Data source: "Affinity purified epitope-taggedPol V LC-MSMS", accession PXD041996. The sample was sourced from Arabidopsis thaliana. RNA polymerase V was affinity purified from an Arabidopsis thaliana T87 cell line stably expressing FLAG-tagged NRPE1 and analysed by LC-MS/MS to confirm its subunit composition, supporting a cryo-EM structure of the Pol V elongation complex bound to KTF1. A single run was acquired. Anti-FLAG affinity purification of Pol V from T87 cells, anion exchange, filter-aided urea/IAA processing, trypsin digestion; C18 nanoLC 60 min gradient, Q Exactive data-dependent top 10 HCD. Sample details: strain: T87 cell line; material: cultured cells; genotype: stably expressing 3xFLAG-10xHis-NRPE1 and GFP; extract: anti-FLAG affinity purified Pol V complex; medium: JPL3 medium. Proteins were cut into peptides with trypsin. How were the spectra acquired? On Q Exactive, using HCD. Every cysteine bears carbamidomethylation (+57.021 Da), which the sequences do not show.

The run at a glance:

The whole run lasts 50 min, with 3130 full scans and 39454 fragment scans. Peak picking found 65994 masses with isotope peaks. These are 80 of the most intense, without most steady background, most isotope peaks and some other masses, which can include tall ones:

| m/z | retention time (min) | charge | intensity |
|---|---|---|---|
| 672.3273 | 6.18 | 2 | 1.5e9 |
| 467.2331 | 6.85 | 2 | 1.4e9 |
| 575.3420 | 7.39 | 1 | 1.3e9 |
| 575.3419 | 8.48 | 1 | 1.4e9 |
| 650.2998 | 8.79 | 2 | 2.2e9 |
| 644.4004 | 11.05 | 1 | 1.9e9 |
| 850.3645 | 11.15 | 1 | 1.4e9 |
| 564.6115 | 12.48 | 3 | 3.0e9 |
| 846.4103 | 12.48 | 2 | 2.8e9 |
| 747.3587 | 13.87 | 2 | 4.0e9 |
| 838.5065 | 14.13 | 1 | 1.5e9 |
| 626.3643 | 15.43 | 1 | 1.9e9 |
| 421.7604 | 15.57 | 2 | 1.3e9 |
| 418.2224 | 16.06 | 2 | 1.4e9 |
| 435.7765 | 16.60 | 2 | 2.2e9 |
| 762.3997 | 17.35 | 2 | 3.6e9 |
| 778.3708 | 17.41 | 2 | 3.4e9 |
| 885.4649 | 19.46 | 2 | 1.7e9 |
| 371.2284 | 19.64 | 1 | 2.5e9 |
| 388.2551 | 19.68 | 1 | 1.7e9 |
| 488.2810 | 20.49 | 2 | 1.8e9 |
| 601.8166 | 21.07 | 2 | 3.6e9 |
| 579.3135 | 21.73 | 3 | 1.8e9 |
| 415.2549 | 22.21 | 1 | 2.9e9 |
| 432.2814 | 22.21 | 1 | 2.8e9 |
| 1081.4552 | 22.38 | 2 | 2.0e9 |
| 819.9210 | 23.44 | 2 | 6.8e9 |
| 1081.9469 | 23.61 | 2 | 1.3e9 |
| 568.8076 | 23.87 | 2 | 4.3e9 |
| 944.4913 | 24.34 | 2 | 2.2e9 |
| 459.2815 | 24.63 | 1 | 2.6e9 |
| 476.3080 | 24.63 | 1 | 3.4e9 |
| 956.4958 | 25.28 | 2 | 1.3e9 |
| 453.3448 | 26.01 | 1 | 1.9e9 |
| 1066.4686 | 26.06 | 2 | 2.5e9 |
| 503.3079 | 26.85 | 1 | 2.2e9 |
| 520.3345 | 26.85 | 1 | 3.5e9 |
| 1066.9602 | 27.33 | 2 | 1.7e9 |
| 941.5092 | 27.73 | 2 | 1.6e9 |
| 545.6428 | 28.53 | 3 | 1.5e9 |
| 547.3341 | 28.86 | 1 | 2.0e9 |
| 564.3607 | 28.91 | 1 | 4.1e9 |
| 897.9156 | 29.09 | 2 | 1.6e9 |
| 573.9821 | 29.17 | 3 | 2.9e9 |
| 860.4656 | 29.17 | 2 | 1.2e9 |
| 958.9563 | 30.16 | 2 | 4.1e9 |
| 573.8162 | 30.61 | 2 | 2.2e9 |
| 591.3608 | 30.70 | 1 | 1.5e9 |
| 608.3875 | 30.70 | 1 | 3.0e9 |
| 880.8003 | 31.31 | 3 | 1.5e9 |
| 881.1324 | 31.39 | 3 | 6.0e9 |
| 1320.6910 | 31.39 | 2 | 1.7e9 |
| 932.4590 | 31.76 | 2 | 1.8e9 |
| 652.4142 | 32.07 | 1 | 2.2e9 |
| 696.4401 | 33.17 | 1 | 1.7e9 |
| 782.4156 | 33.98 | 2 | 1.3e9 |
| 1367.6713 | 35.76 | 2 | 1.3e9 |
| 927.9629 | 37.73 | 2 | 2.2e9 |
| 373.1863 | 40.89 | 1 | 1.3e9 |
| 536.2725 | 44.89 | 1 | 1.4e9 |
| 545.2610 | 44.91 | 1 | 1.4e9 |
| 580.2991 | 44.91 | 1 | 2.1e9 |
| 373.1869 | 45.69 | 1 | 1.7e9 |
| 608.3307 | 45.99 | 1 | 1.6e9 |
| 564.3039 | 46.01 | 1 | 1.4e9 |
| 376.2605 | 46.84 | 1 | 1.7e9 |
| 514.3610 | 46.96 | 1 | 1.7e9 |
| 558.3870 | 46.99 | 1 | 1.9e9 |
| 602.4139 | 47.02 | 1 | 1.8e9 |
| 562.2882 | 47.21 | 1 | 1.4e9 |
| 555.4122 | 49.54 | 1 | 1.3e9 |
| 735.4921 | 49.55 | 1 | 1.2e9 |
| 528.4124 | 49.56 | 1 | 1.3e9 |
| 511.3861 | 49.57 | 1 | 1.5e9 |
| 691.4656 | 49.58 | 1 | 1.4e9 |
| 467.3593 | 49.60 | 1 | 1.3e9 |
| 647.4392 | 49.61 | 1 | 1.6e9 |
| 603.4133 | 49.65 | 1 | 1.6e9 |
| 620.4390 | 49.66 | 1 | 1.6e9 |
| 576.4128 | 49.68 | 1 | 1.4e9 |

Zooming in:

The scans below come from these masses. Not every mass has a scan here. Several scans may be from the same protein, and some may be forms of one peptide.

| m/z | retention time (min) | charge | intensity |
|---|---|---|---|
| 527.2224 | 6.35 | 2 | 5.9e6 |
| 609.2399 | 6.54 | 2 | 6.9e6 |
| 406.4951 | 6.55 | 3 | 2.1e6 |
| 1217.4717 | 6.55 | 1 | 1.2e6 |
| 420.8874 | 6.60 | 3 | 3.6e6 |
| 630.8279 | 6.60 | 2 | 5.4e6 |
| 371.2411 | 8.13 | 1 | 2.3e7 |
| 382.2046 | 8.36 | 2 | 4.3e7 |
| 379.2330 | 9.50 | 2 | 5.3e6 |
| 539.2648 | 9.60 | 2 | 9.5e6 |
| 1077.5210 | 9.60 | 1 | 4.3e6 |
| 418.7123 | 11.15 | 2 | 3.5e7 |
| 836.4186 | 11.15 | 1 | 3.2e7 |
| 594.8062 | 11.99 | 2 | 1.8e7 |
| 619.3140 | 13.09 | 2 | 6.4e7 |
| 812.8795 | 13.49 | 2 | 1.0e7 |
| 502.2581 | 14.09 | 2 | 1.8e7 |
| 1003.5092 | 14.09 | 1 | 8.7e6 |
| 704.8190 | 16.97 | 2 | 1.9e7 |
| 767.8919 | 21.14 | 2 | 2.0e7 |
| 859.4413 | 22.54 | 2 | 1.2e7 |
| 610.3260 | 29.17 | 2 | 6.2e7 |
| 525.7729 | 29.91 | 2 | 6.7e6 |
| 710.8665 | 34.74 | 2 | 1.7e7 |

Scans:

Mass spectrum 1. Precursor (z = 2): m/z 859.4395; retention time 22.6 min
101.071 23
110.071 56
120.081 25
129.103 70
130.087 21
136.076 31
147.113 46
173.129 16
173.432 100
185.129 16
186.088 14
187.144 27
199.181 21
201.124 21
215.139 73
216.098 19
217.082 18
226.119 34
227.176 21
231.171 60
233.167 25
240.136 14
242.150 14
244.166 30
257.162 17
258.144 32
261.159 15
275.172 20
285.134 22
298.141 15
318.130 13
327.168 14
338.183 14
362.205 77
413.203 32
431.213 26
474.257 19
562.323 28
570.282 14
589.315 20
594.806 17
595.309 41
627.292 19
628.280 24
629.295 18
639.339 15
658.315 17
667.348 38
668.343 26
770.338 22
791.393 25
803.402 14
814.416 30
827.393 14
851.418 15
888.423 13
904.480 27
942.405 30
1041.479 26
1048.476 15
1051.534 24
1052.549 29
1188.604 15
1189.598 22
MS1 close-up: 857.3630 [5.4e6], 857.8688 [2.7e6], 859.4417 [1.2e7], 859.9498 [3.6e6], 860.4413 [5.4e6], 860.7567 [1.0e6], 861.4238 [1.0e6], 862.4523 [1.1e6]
Explained peaks: 147.113 y1 +K, 275.172 y2 +Q, 362.205 y3 +S, 562.323 y5 +SI, 791.393 y7 +ND, 904.480 y8 +I, 1051.534 y9 +F, 1188.604 y10 +H, 594.806 y10++, 215.139 b2 +IT, 431.213 b4 +DT, 667.348 b6 +VH, 814.416 b7 +F, 129.103 y1-H2O, 130.087 y1-NH3, 257.162 y2-H2O, 258.144 y2-NH3, 413.203 b4-H2O, 570.282 b10-NH3++, 187.144 a2, 318.130 internal-TDT, 338.183 internal-TVH, 101.071 imm. Q, 110.071 imm. H, 120.081 imm. F
Sequence: ITDTVHFINDSISQK
Confidence: 0.90
Not ruled out: nothing close

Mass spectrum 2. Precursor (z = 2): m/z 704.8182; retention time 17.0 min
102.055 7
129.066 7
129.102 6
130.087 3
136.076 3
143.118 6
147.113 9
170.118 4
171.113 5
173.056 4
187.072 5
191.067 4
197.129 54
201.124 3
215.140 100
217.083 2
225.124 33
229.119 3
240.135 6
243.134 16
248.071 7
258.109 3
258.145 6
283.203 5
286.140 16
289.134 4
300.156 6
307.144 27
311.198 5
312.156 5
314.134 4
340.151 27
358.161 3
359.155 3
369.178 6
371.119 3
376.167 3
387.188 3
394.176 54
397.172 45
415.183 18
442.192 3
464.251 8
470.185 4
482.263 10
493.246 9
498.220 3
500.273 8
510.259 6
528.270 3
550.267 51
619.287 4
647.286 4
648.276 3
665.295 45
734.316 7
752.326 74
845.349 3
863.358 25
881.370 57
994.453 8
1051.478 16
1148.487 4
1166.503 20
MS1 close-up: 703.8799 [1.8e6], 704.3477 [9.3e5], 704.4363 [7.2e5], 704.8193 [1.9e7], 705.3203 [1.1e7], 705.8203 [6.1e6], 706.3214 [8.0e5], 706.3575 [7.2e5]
Explained peaks: 147.113 y1 +K, 307.144 y2 +C, 394.176 y3 +S, 493.246 y4 +V, 550.267 y5 +G, 665.295 y6 +N[+0.9840], 752.326 y7 +S, 881.370 y8 +E, 994.453 y9 +L, 1051.478 y10 +G, 1166.503 y11 +D, 243.134 b2 +EI, 358.161 b3 +D, 415.183 b4 +G, 528.270 b5 +L, 129.102 y1-H2O, 130.087 y1-NH3, 289.134 y2-H2O, 376.167 y3-H2O, 647.286 y6-H2O, 734.316 y7-H2O, 863.358 y8-H2O, 1148.487 y11-H2O, 225.124 b2-H2O, 340.151 b3-H2O, 397.172 b4-H2O, 510.259 b5-H2O, 102.055 a1, 215.140 a2, 387.188 a4, 500.273 a5, 143.118 internal-GL-CO, 171.113 internal-GL, 173.056 internal-DG, 201.124 internal-ID-CO, 217.083 internal-ES, 229.119 internal-ID, 248.071 internal-SC, 286.140 internal-IDG, 300.156 internal-GLE, 359.155 internal-SN[+0.9840]GV
Sequence: EIDGLESN[+0.9840]GVSCK
Confidence: 0.99
Not ruled out: nothing close

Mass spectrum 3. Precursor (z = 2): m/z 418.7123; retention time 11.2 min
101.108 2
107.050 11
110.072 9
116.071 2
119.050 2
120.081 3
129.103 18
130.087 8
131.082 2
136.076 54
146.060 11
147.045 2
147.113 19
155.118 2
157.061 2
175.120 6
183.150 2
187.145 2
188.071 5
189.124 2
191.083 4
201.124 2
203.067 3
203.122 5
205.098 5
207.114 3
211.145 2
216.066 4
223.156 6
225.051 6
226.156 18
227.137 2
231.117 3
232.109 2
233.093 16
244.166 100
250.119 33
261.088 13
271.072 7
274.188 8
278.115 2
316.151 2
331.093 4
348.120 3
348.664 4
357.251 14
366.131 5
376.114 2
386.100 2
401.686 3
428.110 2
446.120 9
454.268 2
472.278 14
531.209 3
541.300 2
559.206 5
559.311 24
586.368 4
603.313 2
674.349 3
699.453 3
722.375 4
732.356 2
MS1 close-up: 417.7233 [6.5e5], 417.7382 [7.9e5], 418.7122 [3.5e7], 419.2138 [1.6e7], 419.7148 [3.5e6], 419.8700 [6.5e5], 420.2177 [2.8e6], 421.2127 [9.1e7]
Explained peaks: 147.113 y1 +K, 244.166 y2 +P, 357.251 y3 +L, 472.278 y4 +D, 559.311 y5 +S, 722.375 y6 +Y, 278.115 b2 +NY, 129.103 y1-H2O, 130.087 y1-NH3, 226.156 y2-H2O, 227.137 y2-NH3, 454.268 y4-H2O, 541.300 y5-H2O, 261.088 b2-NH3, 348.120 b3-NH3, 250.119 a2, 183.150 internal-LP-CO, 203.067 internal-SD, 211.145 internal-LP, 316.151 internal-SDL, 366.131 internal-YSD, 101.108 imm. K, 136.076 imm. Y
Sequence: NYSDLPK
Confidence: 0.99
Not ruled out: nothing close

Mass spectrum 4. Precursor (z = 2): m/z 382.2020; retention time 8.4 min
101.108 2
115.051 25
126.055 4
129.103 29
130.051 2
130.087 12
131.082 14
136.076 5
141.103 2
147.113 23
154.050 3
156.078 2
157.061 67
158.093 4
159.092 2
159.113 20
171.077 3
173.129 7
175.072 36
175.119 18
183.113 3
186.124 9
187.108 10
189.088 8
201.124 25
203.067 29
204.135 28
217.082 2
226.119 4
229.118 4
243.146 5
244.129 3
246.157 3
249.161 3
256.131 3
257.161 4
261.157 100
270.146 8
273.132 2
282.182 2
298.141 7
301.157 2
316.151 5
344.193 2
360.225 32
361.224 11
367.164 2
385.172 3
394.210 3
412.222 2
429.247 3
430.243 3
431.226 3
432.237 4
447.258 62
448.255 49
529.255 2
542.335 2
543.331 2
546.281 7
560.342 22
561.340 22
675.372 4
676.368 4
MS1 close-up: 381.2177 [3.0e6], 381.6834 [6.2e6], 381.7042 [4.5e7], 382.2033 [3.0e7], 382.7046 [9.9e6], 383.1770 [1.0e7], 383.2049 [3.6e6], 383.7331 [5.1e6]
Explained peaks: 175.119 y1 +R, 361.224 y3 +SV, 448.255 y4 +S, 561.340 y5 +I, 676.368 y6 +D, 203.067 b2 +SD, 316.151 b3 +I, 158.093 y1-NH3, 257.161 y2-NH3, 344.193 y3-NH3, 430.243 y4-H2O, 431.226 y4-NH3, 543.331 y5-H2O, 298.141 b3-H2O, 385.172 b4-H2O, 175.072 a2
Sequence: SDISSVR
Confidence: 0.99
Not ruled out: nothing close

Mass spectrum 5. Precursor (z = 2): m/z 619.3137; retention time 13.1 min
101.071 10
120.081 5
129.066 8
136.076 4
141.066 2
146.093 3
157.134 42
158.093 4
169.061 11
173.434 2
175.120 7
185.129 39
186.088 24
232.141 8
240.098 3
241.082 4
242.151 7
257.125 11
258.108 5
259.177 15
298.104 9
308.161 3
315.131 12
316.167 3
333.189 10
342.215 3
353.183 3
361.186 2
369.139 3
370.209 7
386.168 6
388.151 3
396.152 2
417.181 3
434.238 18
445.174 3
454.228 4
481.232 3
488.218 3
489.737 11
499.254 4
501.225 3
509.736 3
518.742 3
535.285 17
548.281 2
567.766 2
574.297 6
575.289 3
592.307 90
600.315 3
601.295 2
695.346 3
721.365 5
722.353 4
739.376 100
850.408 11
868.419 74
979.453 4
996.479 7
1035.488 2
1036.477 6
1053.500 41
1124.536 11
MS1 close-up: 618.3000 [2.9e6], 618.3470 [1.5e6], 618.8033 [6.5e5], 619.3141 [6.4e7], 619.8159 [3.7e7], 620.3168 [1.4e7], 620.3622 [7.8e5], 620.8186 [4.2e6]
Explained peaks: 175.120 y1 +R, 232.141 y2 +G, 333.189 y3 +T, 434.238 y4 +T, 535.285 y5 +T, 592.307 y6 +G, 739.376 y7 +F, 868.419 y8 +E, 996.479 y9 +Q, 1053.500 y10 +G, 1124.536 y11 +A, 185.129 b2 +LA, 242.151 b3 +G, 370.209 b4 +Q, 499.254 b5 +E, 158.093 y1-NH3, 316.167 y3-NH3, 574.297 y6-H2O, 721.365 y7-H2O, 722.353 y7-NH3, 361.186 y7-H2O++, 850.408 y8-H2O, 979.453 y9-NH3, 489.737 y9-H2O++, 1035.488 y10-H2O, 1036.477 y10-NH3, 518.742 y10-NH3++, 353.183 b4-NH3, 157.134 a2, 342.215 a4, 129.066 internal-AG, 186.088 internal-GQ, 240.098 internal-QE-H2O, 257.125 internal-AGQ, 258.108 internal-QE, 315.131 internal-GQE, 386.168 internal-AGQE, 101.071 imm. Q, 120.081 imm. F
Sequence: LAGQEFGTTTGR
Confidence: 0.99
Not ruled out: nothing close

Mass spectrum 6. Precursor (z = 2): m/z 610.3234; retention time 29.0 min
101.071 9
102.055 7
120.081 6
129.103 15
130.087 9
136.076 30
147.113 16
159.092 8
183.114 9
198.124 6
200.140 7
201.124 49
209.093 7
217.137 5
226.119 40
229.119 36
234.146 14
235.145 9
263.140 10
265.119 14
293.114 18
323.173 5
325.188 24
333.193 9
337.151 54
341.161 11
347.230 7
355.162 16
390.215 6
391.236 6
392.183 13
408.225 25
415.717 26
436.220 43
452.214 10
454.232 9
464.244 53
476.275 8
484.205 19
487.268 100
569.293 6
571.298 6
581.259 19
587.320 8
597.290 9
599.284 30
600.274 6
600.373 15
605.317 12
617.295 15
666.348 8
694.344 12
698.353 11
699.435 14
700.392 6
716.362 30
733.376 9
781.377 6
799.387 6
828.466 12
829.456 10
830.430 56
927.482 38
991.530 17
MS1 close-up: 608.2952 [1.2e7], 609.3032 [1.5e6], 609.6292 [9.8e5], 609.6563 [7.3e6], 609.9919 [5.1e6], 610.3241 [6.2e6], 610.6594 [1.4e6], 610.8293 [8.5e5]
Explained peaks: 147.113 y1 +K, 333.193 y2 +W, 390.215 y3 +G, 487.268 y4 +P, 828.466 y7 +EVL, 991.530 y8 +Y, 229.119 b2 +VE, 392.183 b3 +Y, 733.376 b6 +EVL, 830.430 b7 +P, 129.103 y1-H2O, 130.087 y1-NH3, 201.124 a2, 341.161 internal-PGW, 102.055 imm. E, 136.076 imm. Y, 159.092 imm. W
Sequence: VEYEVLPGWK
Confidence: 0.99
Not ruled out: nothing close

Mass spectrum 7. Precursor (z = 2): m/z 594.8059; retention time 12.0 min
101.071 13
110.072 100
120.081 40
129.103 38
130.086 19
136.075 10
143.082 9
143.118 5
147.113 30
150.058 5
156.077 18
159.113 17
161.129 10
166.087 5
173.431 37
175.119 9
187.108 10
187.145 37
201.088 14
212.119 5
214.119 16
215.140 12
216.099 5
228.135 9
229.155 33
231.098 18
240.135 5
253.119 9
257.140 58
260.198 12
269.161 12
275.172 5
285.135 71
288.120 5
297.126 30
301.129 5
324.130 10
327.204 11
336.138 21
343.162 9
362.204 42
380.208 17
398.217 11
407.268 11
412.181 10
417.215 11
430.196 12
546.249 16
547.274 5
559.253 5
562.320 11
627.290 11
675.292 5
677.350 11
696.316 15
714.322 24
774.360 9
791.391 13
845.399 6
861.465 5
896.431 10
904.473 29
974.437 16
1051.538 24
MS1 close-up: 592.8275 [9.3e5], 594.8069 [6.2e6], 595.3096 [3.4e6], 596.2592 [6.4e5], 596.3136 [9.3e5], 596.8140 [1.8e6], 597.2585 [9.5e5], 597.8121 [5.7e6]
Relative to scan 1, this peptide measures about 529.27 Da lighter. Recurring here: scan 1's y1, y2, y3, y5, y7, y8 and y9.
Explained peaks: 147.113 y1 +K, 275.172 y2 +Q, 362.204 y3 +S, 562.320 y5 +SI, 677.350 y6 +D, 791.391 y7 +N, 904.473 y8 +I, 1051.538 y9 +F, 285.135 b2 +HF, 398.217 b3 +I, 627.290 b5 +ND, 714.322 b6 +S, 129.103 y1-H2O, 130.086 y1-NH3, 774.360 y7-NH3, 380.208 b3-H2O, 696.316 b6-H2O, 896.431 b8-H2O, 257.140 a2, 216.099 internal-SQ, 228.135 internal-IN, 343.162 internal-IND, 430.196 internal-INDS, 101.071 imm. Q, 110.072 imm. H, 120.081 imm. F
Sequence: HFINDSISQK
Confidence: 0.99
Not ruled out: nothing close

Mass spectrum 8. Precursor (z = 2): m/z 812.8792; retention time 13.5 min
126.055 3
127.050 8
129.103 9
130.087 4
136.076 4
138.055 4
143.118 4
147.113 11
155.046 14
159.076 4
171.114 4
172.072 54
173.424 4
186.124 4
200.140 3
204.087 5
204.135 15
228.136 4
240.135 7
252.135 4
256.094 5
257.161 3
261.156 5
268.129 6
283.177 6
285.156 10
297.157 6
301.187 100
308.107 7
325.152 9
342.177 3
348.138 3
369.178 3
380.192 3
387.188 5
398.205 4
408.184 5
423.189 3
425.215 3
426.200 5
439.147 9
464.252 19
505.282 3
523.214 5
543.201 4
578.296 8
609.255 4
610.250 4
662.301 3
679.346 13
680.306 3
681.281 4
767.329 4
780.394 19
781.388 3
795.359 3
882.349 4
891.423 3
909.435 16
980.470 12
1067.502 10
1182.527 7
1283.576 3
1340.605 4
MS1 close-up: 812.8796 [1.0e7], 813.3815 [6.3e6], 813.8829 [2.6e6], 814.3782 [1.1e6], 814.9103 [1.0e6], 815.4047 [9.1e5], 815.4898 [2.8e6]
Explained peaks: 147.113 y1 +K, 204.135 y2 +G, 301.187 y3 +P, 464.252 y4 +Y, 578.296 y5 +N, 679.346 y6 +T, 780.394 y7 +T, 909.435 y8 +E, 980.470 y9 +A, 1067.502 y10 +S, 1182.527 y11 +D, 1283.576 y12 +T, 1340.605 y13 +G, 172.072 b2 +GN, 285.156 b3 +L, 342.177 b4 +G, 129.103 y1-H2O, 130.087 y1-NH3, 186.124 y2-H2O, 283.177 y3-H2O, 891.423 y8-H2O, 155.046 b2-NH3, 268.129 b3-NH3, 325.152 b4-NH3, 425.215 b5-H2O, 426.200 b5-NH3, 257.161 a3, 143.118 internal-LG-CO, 159.076 internal-GT, 171.114 internal-LG, 200.140 internal-NL-CO, 228.136 internal-NL, 387.188 internal-LGTD, 136.076 imm. Y
Sequence: GNLGTDSAETTNYPGK
Confidence: 0.99
Not ruled out: nothing close

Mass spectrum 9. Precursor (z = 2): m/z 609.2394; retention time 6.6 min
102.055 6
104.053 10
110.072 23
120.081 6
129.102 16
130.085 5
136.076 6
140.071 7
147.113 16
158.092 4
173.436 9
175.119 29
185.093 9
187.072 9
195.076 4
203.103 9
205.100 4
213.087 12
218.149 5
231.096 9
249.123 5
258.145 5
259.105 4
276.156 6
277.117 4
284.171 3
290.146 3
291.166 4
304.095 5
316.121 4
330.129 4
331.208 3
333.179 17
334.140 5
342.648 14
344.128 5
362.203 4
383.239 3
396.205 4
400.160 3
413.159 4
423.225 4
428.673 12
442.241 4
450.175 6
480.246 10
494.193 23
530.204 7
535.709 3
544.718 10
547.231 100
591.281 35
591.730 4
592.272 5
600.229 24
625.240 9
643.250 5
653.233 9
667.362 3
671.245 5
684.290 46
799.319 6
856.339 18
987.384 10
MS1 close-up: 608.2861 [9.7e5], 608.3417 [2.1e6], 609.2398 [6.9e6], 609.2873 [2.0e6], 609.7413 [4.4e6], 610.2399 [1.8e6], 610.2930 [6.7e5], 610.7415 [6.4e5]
Explained peaks: 175.119 y1 +R, 290.146 y2 +D, 450.175 y3 +C, 547.231 y4 +P, 684.290 y5 +H, 342.648 y5++, 799.319 y6 +D, 400.160 y6++, 856.339 y7 +G, 428.673 y7++, 987.384 y8 +M, 494.193 y8++, 544.718 y9++ +T, 231.096 b2 +ET, 671.245 b6, 158.092 y1-NH3, 530.204 y4-NH3, 535.709 y9-H2O++, 213.087 b2-H2O, 344.128 b3-H2O, 653.233 b6-H2O, 102.055 a1, 203.103 a2, 334.140 a3, 643.250 a6, 600.229 p-H2O++, 304.095 internal-MGD, 104.053 imm. M, 110.072 imm. H
Sequence: ETMGDHPCDR
Confidence: 0.99
Not ruled out: nothing close

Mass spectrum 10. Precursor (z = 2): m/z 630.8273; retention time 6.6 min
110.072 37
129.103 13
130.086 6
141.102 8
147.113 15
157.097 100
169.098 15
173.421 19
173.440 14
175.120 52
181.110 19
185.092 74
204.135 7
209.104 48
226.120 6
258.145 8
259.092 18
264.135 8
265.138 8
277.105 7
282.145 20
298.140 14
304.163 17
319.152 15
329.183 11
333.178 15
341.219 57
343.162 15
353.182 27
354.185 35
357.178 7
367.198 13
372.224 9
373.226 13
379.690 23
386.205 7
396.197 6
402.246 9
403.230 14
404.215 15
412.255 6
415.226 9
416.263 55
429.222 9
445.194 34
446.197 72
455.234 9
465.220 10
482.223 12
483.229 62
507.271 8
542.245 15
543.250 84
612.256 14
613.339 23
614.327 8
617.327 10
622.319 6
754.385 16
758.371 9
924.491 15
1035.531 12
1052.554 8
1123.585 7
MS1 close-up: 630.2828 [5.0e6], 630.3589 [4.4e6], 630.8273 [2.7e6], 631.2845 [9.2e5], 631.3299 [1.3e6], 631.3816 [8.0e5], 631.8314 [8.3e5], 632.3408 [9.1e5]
Explained peaks: 147.113 y1 +K, 333.178 y3 +GE, 404.215 y4 +A, 617.327 y6 +NV, 754.385 y7 +H, 924.491 y9 +GI, 1052.554 y10 +Q, 1123.585 y11 +A, 209.104 b2 +HA, 507.271 b5 +QGI, 758.371 b7 +HN, 379.690 b7++, 429.222 b8++ +V, 129.103 y1-H2O, 130.086 y1-NH3, 258.145 y2-H2O, 386.205 y4-H2O, 1035.531 y10-NH3, 319.152 b3-H2O, 181.110 a2, 622.319 p-NH3++, 357.178 internal-VAGE, 110.072 imm. H
Sequence: HAQGIHNVAGEK
Confidence: 0.99
Not ruled out: nothing close

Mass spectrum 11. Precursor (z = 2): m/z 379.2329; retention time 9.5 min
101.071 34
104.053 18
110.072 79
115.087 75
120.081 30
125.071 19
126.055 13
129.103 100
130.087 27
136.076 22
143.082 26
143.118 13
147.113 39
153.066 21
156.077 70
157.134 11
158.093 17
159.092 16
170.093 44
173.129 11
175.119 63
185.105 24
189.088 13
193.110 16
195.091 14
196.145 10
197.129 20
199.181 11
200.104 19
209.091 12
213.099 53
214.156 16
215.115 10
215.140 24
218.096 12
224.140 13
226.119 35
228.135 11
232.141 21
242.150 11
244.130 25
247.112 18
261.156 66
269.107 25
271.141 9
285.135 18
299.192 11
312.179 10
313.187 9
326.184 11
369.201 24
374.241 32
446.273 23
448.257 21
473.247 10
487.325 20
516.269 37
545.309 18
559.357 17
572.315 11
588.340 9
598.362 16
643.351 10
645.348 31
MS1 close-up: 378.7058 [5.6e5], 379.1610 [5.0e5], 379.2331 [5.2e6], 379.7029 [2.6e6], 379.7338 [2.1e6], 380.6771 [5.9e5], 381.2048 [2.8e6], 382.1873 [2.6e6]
Explained peaks: 147.113 y1 +K, 261.156 y2 +N, 374.241 y3 +L, 487.325 y4 +L, 143.082 b2 +AA, 271.141 b3 +Q, 129.103 y1-H2O, 130.087 y1-NH3, 244.130 y2-NH3, 598.362 y5-NH3, 125.071 b2-H2O, 115.087 a2, 313.187 internal-AQL, 101.071 imm. Q
Sequence: AAQLLNK
Confidence: 0.98
Not ruled out: nothing close

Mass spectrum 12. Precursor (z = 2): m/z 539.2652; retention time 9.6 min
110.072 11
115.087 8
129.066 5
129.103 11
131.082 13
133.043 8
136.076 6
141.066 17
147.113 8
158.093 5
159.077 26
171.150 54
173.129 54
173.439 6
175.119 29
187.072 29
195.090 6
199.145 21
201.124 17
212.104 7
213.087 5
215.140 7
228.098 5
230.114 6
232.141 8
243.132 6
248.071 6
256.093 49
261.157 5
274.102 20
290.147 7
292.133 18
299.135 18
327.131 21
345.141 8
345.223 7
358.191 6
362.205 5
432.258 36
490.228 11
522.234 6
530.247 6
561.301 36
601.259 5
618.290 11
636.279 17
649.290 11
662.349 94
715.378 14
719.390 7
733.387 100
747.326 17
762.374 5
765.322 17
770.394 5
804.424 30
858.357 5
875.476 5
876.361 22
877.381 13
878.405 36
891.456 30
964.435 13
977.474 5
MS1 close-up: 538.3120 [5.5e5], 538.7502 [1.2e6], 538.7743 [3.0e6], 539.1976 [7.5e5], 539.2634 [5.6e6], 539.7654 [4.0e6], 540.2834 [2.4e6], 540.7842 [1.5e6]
Explained peaks: 175.119 y1 +R, 232.141 y2 +G, 345.223 y3 +L, 432.258 y4 +S, 561.301 y5 +E, 662.349 y6 +T, 733.387 y7 +A, 804.424 y8 +A, 891.456 y9 +S, 187.072 b2 +AD, 274.102 b3 +S, 345.141 b4 +A, 158.093 y1-NH3, 715.378 y7-H2O, 358.191 y7-H2O++, 256.093 b3-H2O, 327.131 b4-H2O, 159.077 a2, 173.129 internal-SL-CO, 201.124 internal-SL, 212.104 internal-SAA-H2O, 230.114 internal-SAA
Sequence: ADSAATESLGR
Confidence: 0.99
Not ruled out: nothing close

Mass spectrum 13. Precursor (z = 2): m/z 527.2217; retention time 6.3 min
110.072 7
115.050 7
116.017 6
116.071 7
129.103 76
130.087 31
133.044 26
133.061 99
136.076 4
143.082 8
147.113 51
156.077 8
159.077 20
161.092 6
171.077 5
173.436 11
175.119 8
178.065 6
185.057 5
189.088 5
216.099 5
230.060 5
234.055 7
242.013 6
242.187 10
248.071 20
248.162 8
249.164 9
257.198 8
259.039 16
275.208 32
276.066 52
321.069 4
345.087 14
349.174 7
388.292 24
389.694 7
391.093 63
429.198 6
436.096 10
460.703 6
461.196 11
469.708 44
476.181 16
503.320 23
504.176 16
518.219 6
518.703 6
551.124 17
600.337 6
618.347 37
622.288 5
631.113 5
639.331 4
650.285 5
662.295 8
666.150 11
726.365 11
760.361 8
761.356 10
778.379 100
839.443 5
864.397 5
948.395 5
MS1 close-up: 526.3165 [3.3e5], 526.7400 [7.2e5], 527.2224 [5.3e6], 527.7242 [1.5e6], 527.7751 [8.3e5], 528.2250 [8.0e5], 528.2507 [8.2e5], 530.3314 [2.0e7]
Explained peaks: 147.113 y1 +K, 275.208 y2 +K, 388.292 y3 +L, 503.320 y4 +D, 618.347 y5 +D, 778.379 y6 +C, 389.694 y6++, 469.708 y7++ +C, 276.066 b2 +DC, 436.096 b3 +C, 551.124 b4 +D, 666.150 b5 +D, 129.103 y1-H2O, 130.087 y1-NH3, 257.198 y2-H2O, 600.337 y5-H2O, 760.361 y6-H2O, 761.356 y6-NH3, 460.703 y7-H2O++, 461.196 y7-NH3++, 248.071 a2, 518.219 p-H2O++, 518.703 p-NH3++, 242.187 internal-LK, 321.069 internal-CC, 391.093 internal-CDD, 504.176 internal-CDDL, 133.044 imm. C(cam)
Sequence: DCCDDLKK
Confidence: 0.99
Not ruled out: nothing close

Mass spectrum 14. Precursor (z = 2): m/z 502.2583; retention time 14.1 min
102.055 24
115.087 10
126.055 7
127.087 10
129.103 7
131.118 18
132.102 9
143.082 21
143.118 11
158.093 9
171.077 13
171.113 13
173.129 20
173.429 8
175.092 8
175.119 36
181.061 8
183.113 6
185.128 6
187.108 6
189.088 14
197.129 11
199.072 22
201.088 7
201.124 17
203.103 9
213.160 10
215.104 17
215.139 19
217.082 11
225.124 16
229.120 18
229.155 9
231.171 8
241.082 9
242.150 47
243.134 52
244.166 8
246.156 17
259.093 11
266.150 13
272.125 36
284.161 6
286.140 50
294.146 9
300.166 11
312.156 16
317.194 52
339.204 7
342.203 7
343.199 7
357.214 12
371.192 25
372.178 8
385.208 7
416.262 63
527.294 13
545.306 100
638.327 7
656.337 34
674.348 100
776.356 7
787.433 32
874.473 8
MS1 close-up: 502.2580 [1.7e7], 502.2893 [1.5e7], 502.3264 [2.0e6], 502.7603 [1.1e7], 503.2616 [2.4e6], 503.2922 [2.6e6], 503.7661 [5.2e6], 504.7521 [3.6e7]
Explained peaks: 175.119 y1 +R, 246.156 y2 +A, 317.194 y3 +A, 416.262 y4 +V, 545.306 y5 +E, 674.348 y6 +E, 787.433 y7 +L, 217.082 b2 +ES, 158.093 y1-NH3, 300.166 y3-NH3, 527.294 y5-H2O, 656.337 y6-H2O, 199.072 b2-H2O, 312.156 b3-H2O, 102.055 a1, 189.088 a2, 115.087 internal-AA-CO, 143.082 internal-AA, 143.118 internal-VA-CO, 171.113 internal-VA, 173.129 internal-SL-CO, 183.113 internal-SL-H2O, 201.124 internal-SL, 215.139 internal-LE-CO, 225.124 internal-LE-H2O, 229.120 internal-EV, 241.082 internal-EE-H2O, 242.150 internal-VAA, 243.134 internal-LE, 259.093 internal-EE, 371.192 internal-EVAA, 372.178 internal-LEE
Sequence: ESLEEVAAR
Confidence: 0.99
Not ruled out: nothing close

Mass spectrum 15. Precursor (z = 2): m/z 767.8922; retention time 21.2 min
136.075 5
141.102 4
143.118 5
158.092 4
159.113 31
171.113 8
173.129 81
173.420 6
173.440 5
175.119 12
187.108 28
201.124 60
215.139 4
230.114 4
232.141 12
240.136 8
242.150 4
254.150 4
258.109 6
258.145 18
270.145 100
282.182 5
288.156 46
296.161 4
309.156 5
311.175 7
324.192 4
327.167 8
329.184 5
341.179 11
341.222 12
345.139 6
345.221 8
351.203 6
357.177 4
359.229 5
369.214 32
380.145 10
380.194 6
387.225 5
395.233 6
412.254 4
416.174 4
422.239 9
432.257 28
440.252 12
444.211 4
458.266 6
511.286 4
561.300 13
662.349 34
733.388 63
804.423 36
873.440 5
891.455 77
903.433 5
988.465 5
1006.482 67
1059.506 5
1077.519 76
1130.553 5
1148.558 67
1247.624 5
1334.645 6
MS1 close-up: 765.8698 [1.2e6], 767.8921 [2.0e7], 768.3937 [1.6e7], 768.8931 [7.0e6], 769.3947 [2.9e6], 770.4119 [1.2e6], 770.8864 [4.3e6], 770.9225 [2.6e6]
Compared with scan 12, this peptide measures about 457.25 Da heavier. The peaks in common include scan 12's y1, y2, y4, y5, y6, y7, y8 and y9.
Explained peaks: 175.119 y1 +R, 232.141 y2 +G, 432.257 y4 +SL, 561.300 y5 +E, 662.349 y6 +T, 733.388 y7 +A, 804.423 y8 +A, 891.455 y9 +S, 1006.482 y10 +D, 1077.519 y11 +A, 1148.558 y12 +A, 1247.624 y13 +V, 201.124 b2 +SL, 288.156 b3 +S, 387.225 b4 +V, 458.266 b5 +A, 873.440 b10, 158.092 y1-NH3, 988.465 y10-H2O, 1059.506 y11-H2O, 1130.553 y12-H2O, 270.145 b3-H2O, 369.214 b4-H2O, 440.252 b5-H2O, 511.286 b6-H2O, 173.129 a2, 359.229 a4, 143.118 internal-VA-CO, 159.113 internal-SV-CO, 171.113 internal-VA, 187.108 internal-SV, 230.114 internal-SAA, 240.136 internal-SVA-H2O, 242.150 internal-VAA, 258.109 internal-AAD, 258.145 internal-SVA, 329.184 internal-SVAA, 345.139 internal-AADS, 357.177 internal-VAAD
Sequence: SLSVAADSAATESLGR
Confidence: 0.99
Not ruled out: nothing close

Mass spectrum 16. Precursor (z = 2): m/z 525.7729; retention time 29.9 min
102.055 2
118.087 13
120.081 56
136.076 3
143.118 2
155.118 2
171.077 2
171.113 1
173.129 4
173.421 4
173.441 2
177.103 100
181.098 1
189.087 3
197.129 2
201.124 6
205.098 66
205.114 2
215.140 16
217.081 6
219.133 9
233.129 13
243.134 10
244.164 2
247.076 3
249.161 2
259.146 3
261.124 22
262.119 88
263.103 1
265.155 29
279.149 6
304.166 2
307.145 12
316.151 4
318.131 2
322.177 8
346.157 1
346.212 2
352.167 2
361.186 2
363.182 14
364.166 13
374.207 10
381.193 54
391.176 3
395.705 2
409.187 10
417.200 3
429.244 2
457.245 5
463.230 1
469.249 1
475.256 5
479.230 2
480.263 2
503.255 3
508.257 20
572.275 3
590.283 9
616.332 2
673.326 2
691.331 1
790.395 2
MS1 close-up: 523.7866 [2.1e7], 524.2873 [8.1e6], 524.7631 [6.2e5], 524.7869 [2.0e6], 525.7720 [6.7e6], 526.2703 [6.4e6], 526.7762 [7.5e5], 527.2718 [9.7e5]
Explained peaks: 118.087 y1 +V, 219.133 y2 +T, 243.134 b2 +LE, 503.255 b4 +PY, 616.332 b5 +I, 201.124 y2-H2O, 316.151 y3-H2O, 417.200 y4-H2O, 790.395 y7-H2O, 322.177 b3-H2O, 215.140 a2, 475.256 a4, 102.055 imm. E, 136.076 imm. Y
Sequence: LEPYITDTV
Confidence: 0.85
Not ruled out: something unlisted (0.15)

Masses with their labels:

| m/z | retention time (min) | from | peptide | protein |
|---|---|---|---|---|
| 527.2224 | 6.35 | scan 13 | DCCDDLKK | PGM |
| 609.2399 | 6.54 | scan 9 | ETMGDHPCDR | PGM |
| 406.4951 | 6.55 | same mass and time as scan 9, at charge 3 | ETMGDHPCDR | PGM |
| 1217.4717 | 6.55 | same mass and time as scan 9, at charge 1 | ETMGDHPCDR | PGM |
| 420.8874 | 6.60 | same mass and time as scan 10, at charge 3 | HAQGIHNVAGEK | PGM |
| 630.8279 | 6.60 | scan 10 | HAQGIHNVAGEK | PGM |
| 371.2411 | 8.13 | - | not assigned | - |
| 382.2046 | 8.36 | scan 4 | SDISSVR | PURA |
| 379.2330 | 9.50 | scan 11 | AAQLLNK | PGM |
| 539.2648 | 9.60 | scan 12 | ADSAATESLGR | PURA |
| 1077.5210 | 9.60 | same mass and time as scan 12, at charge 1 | ADSAATESLGR | PURA |
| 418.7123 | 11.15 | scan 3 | NYSDLPK | PURA |
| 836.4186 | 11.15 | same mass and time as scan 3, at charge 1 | NYSDLPK | PURA |
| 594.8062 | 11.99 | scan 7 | HFINDSISQK | PURA |
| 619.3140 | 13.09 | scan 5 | LAGQEFGTTTGR | PURA |
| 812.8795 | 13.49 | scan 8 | GNLGTDSAETTNYPGK | PGM |
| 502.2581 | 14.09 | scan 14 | ESLEEVAAR | PGM |
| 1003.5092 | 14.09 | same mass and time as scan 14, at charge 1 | ESLEEVAAR | PGM |
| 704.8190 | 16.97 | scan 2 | EIDGLESN[+0.9840]GVSCK | PURA |
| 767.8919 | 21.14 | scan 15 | SLSVAADSAATESLGR | PURA |
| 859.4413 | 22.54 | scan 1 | ITDTVHFINDSISQK | PURA |
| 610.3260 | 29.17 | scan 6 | VEYEVLPGWK | PURA |
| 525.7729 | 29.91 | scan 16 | LEPYITDTV | PURA |
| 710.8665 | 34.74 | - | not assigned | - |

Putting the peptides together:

- Scans 1, 2, 3, 4, 5, 6, 7, 12, 15 and 16: 10 peptides of Adenylosuccinate synthetase, chloroplastic (PURA, Q96529). These scans cover residues 46-61, 148-160, 262-280, 357-368 and 435-458 of its 490 residues.
- Scans 8, 9, 10, 11, 13 and 14: 6 peptides of Phosphoglycerate mutase-like protein (PGM, Q8GY96). These scans cover residues 22-33, 65-71, 134-143, 176-184, 219-226 and 246-261 of its 271 residues.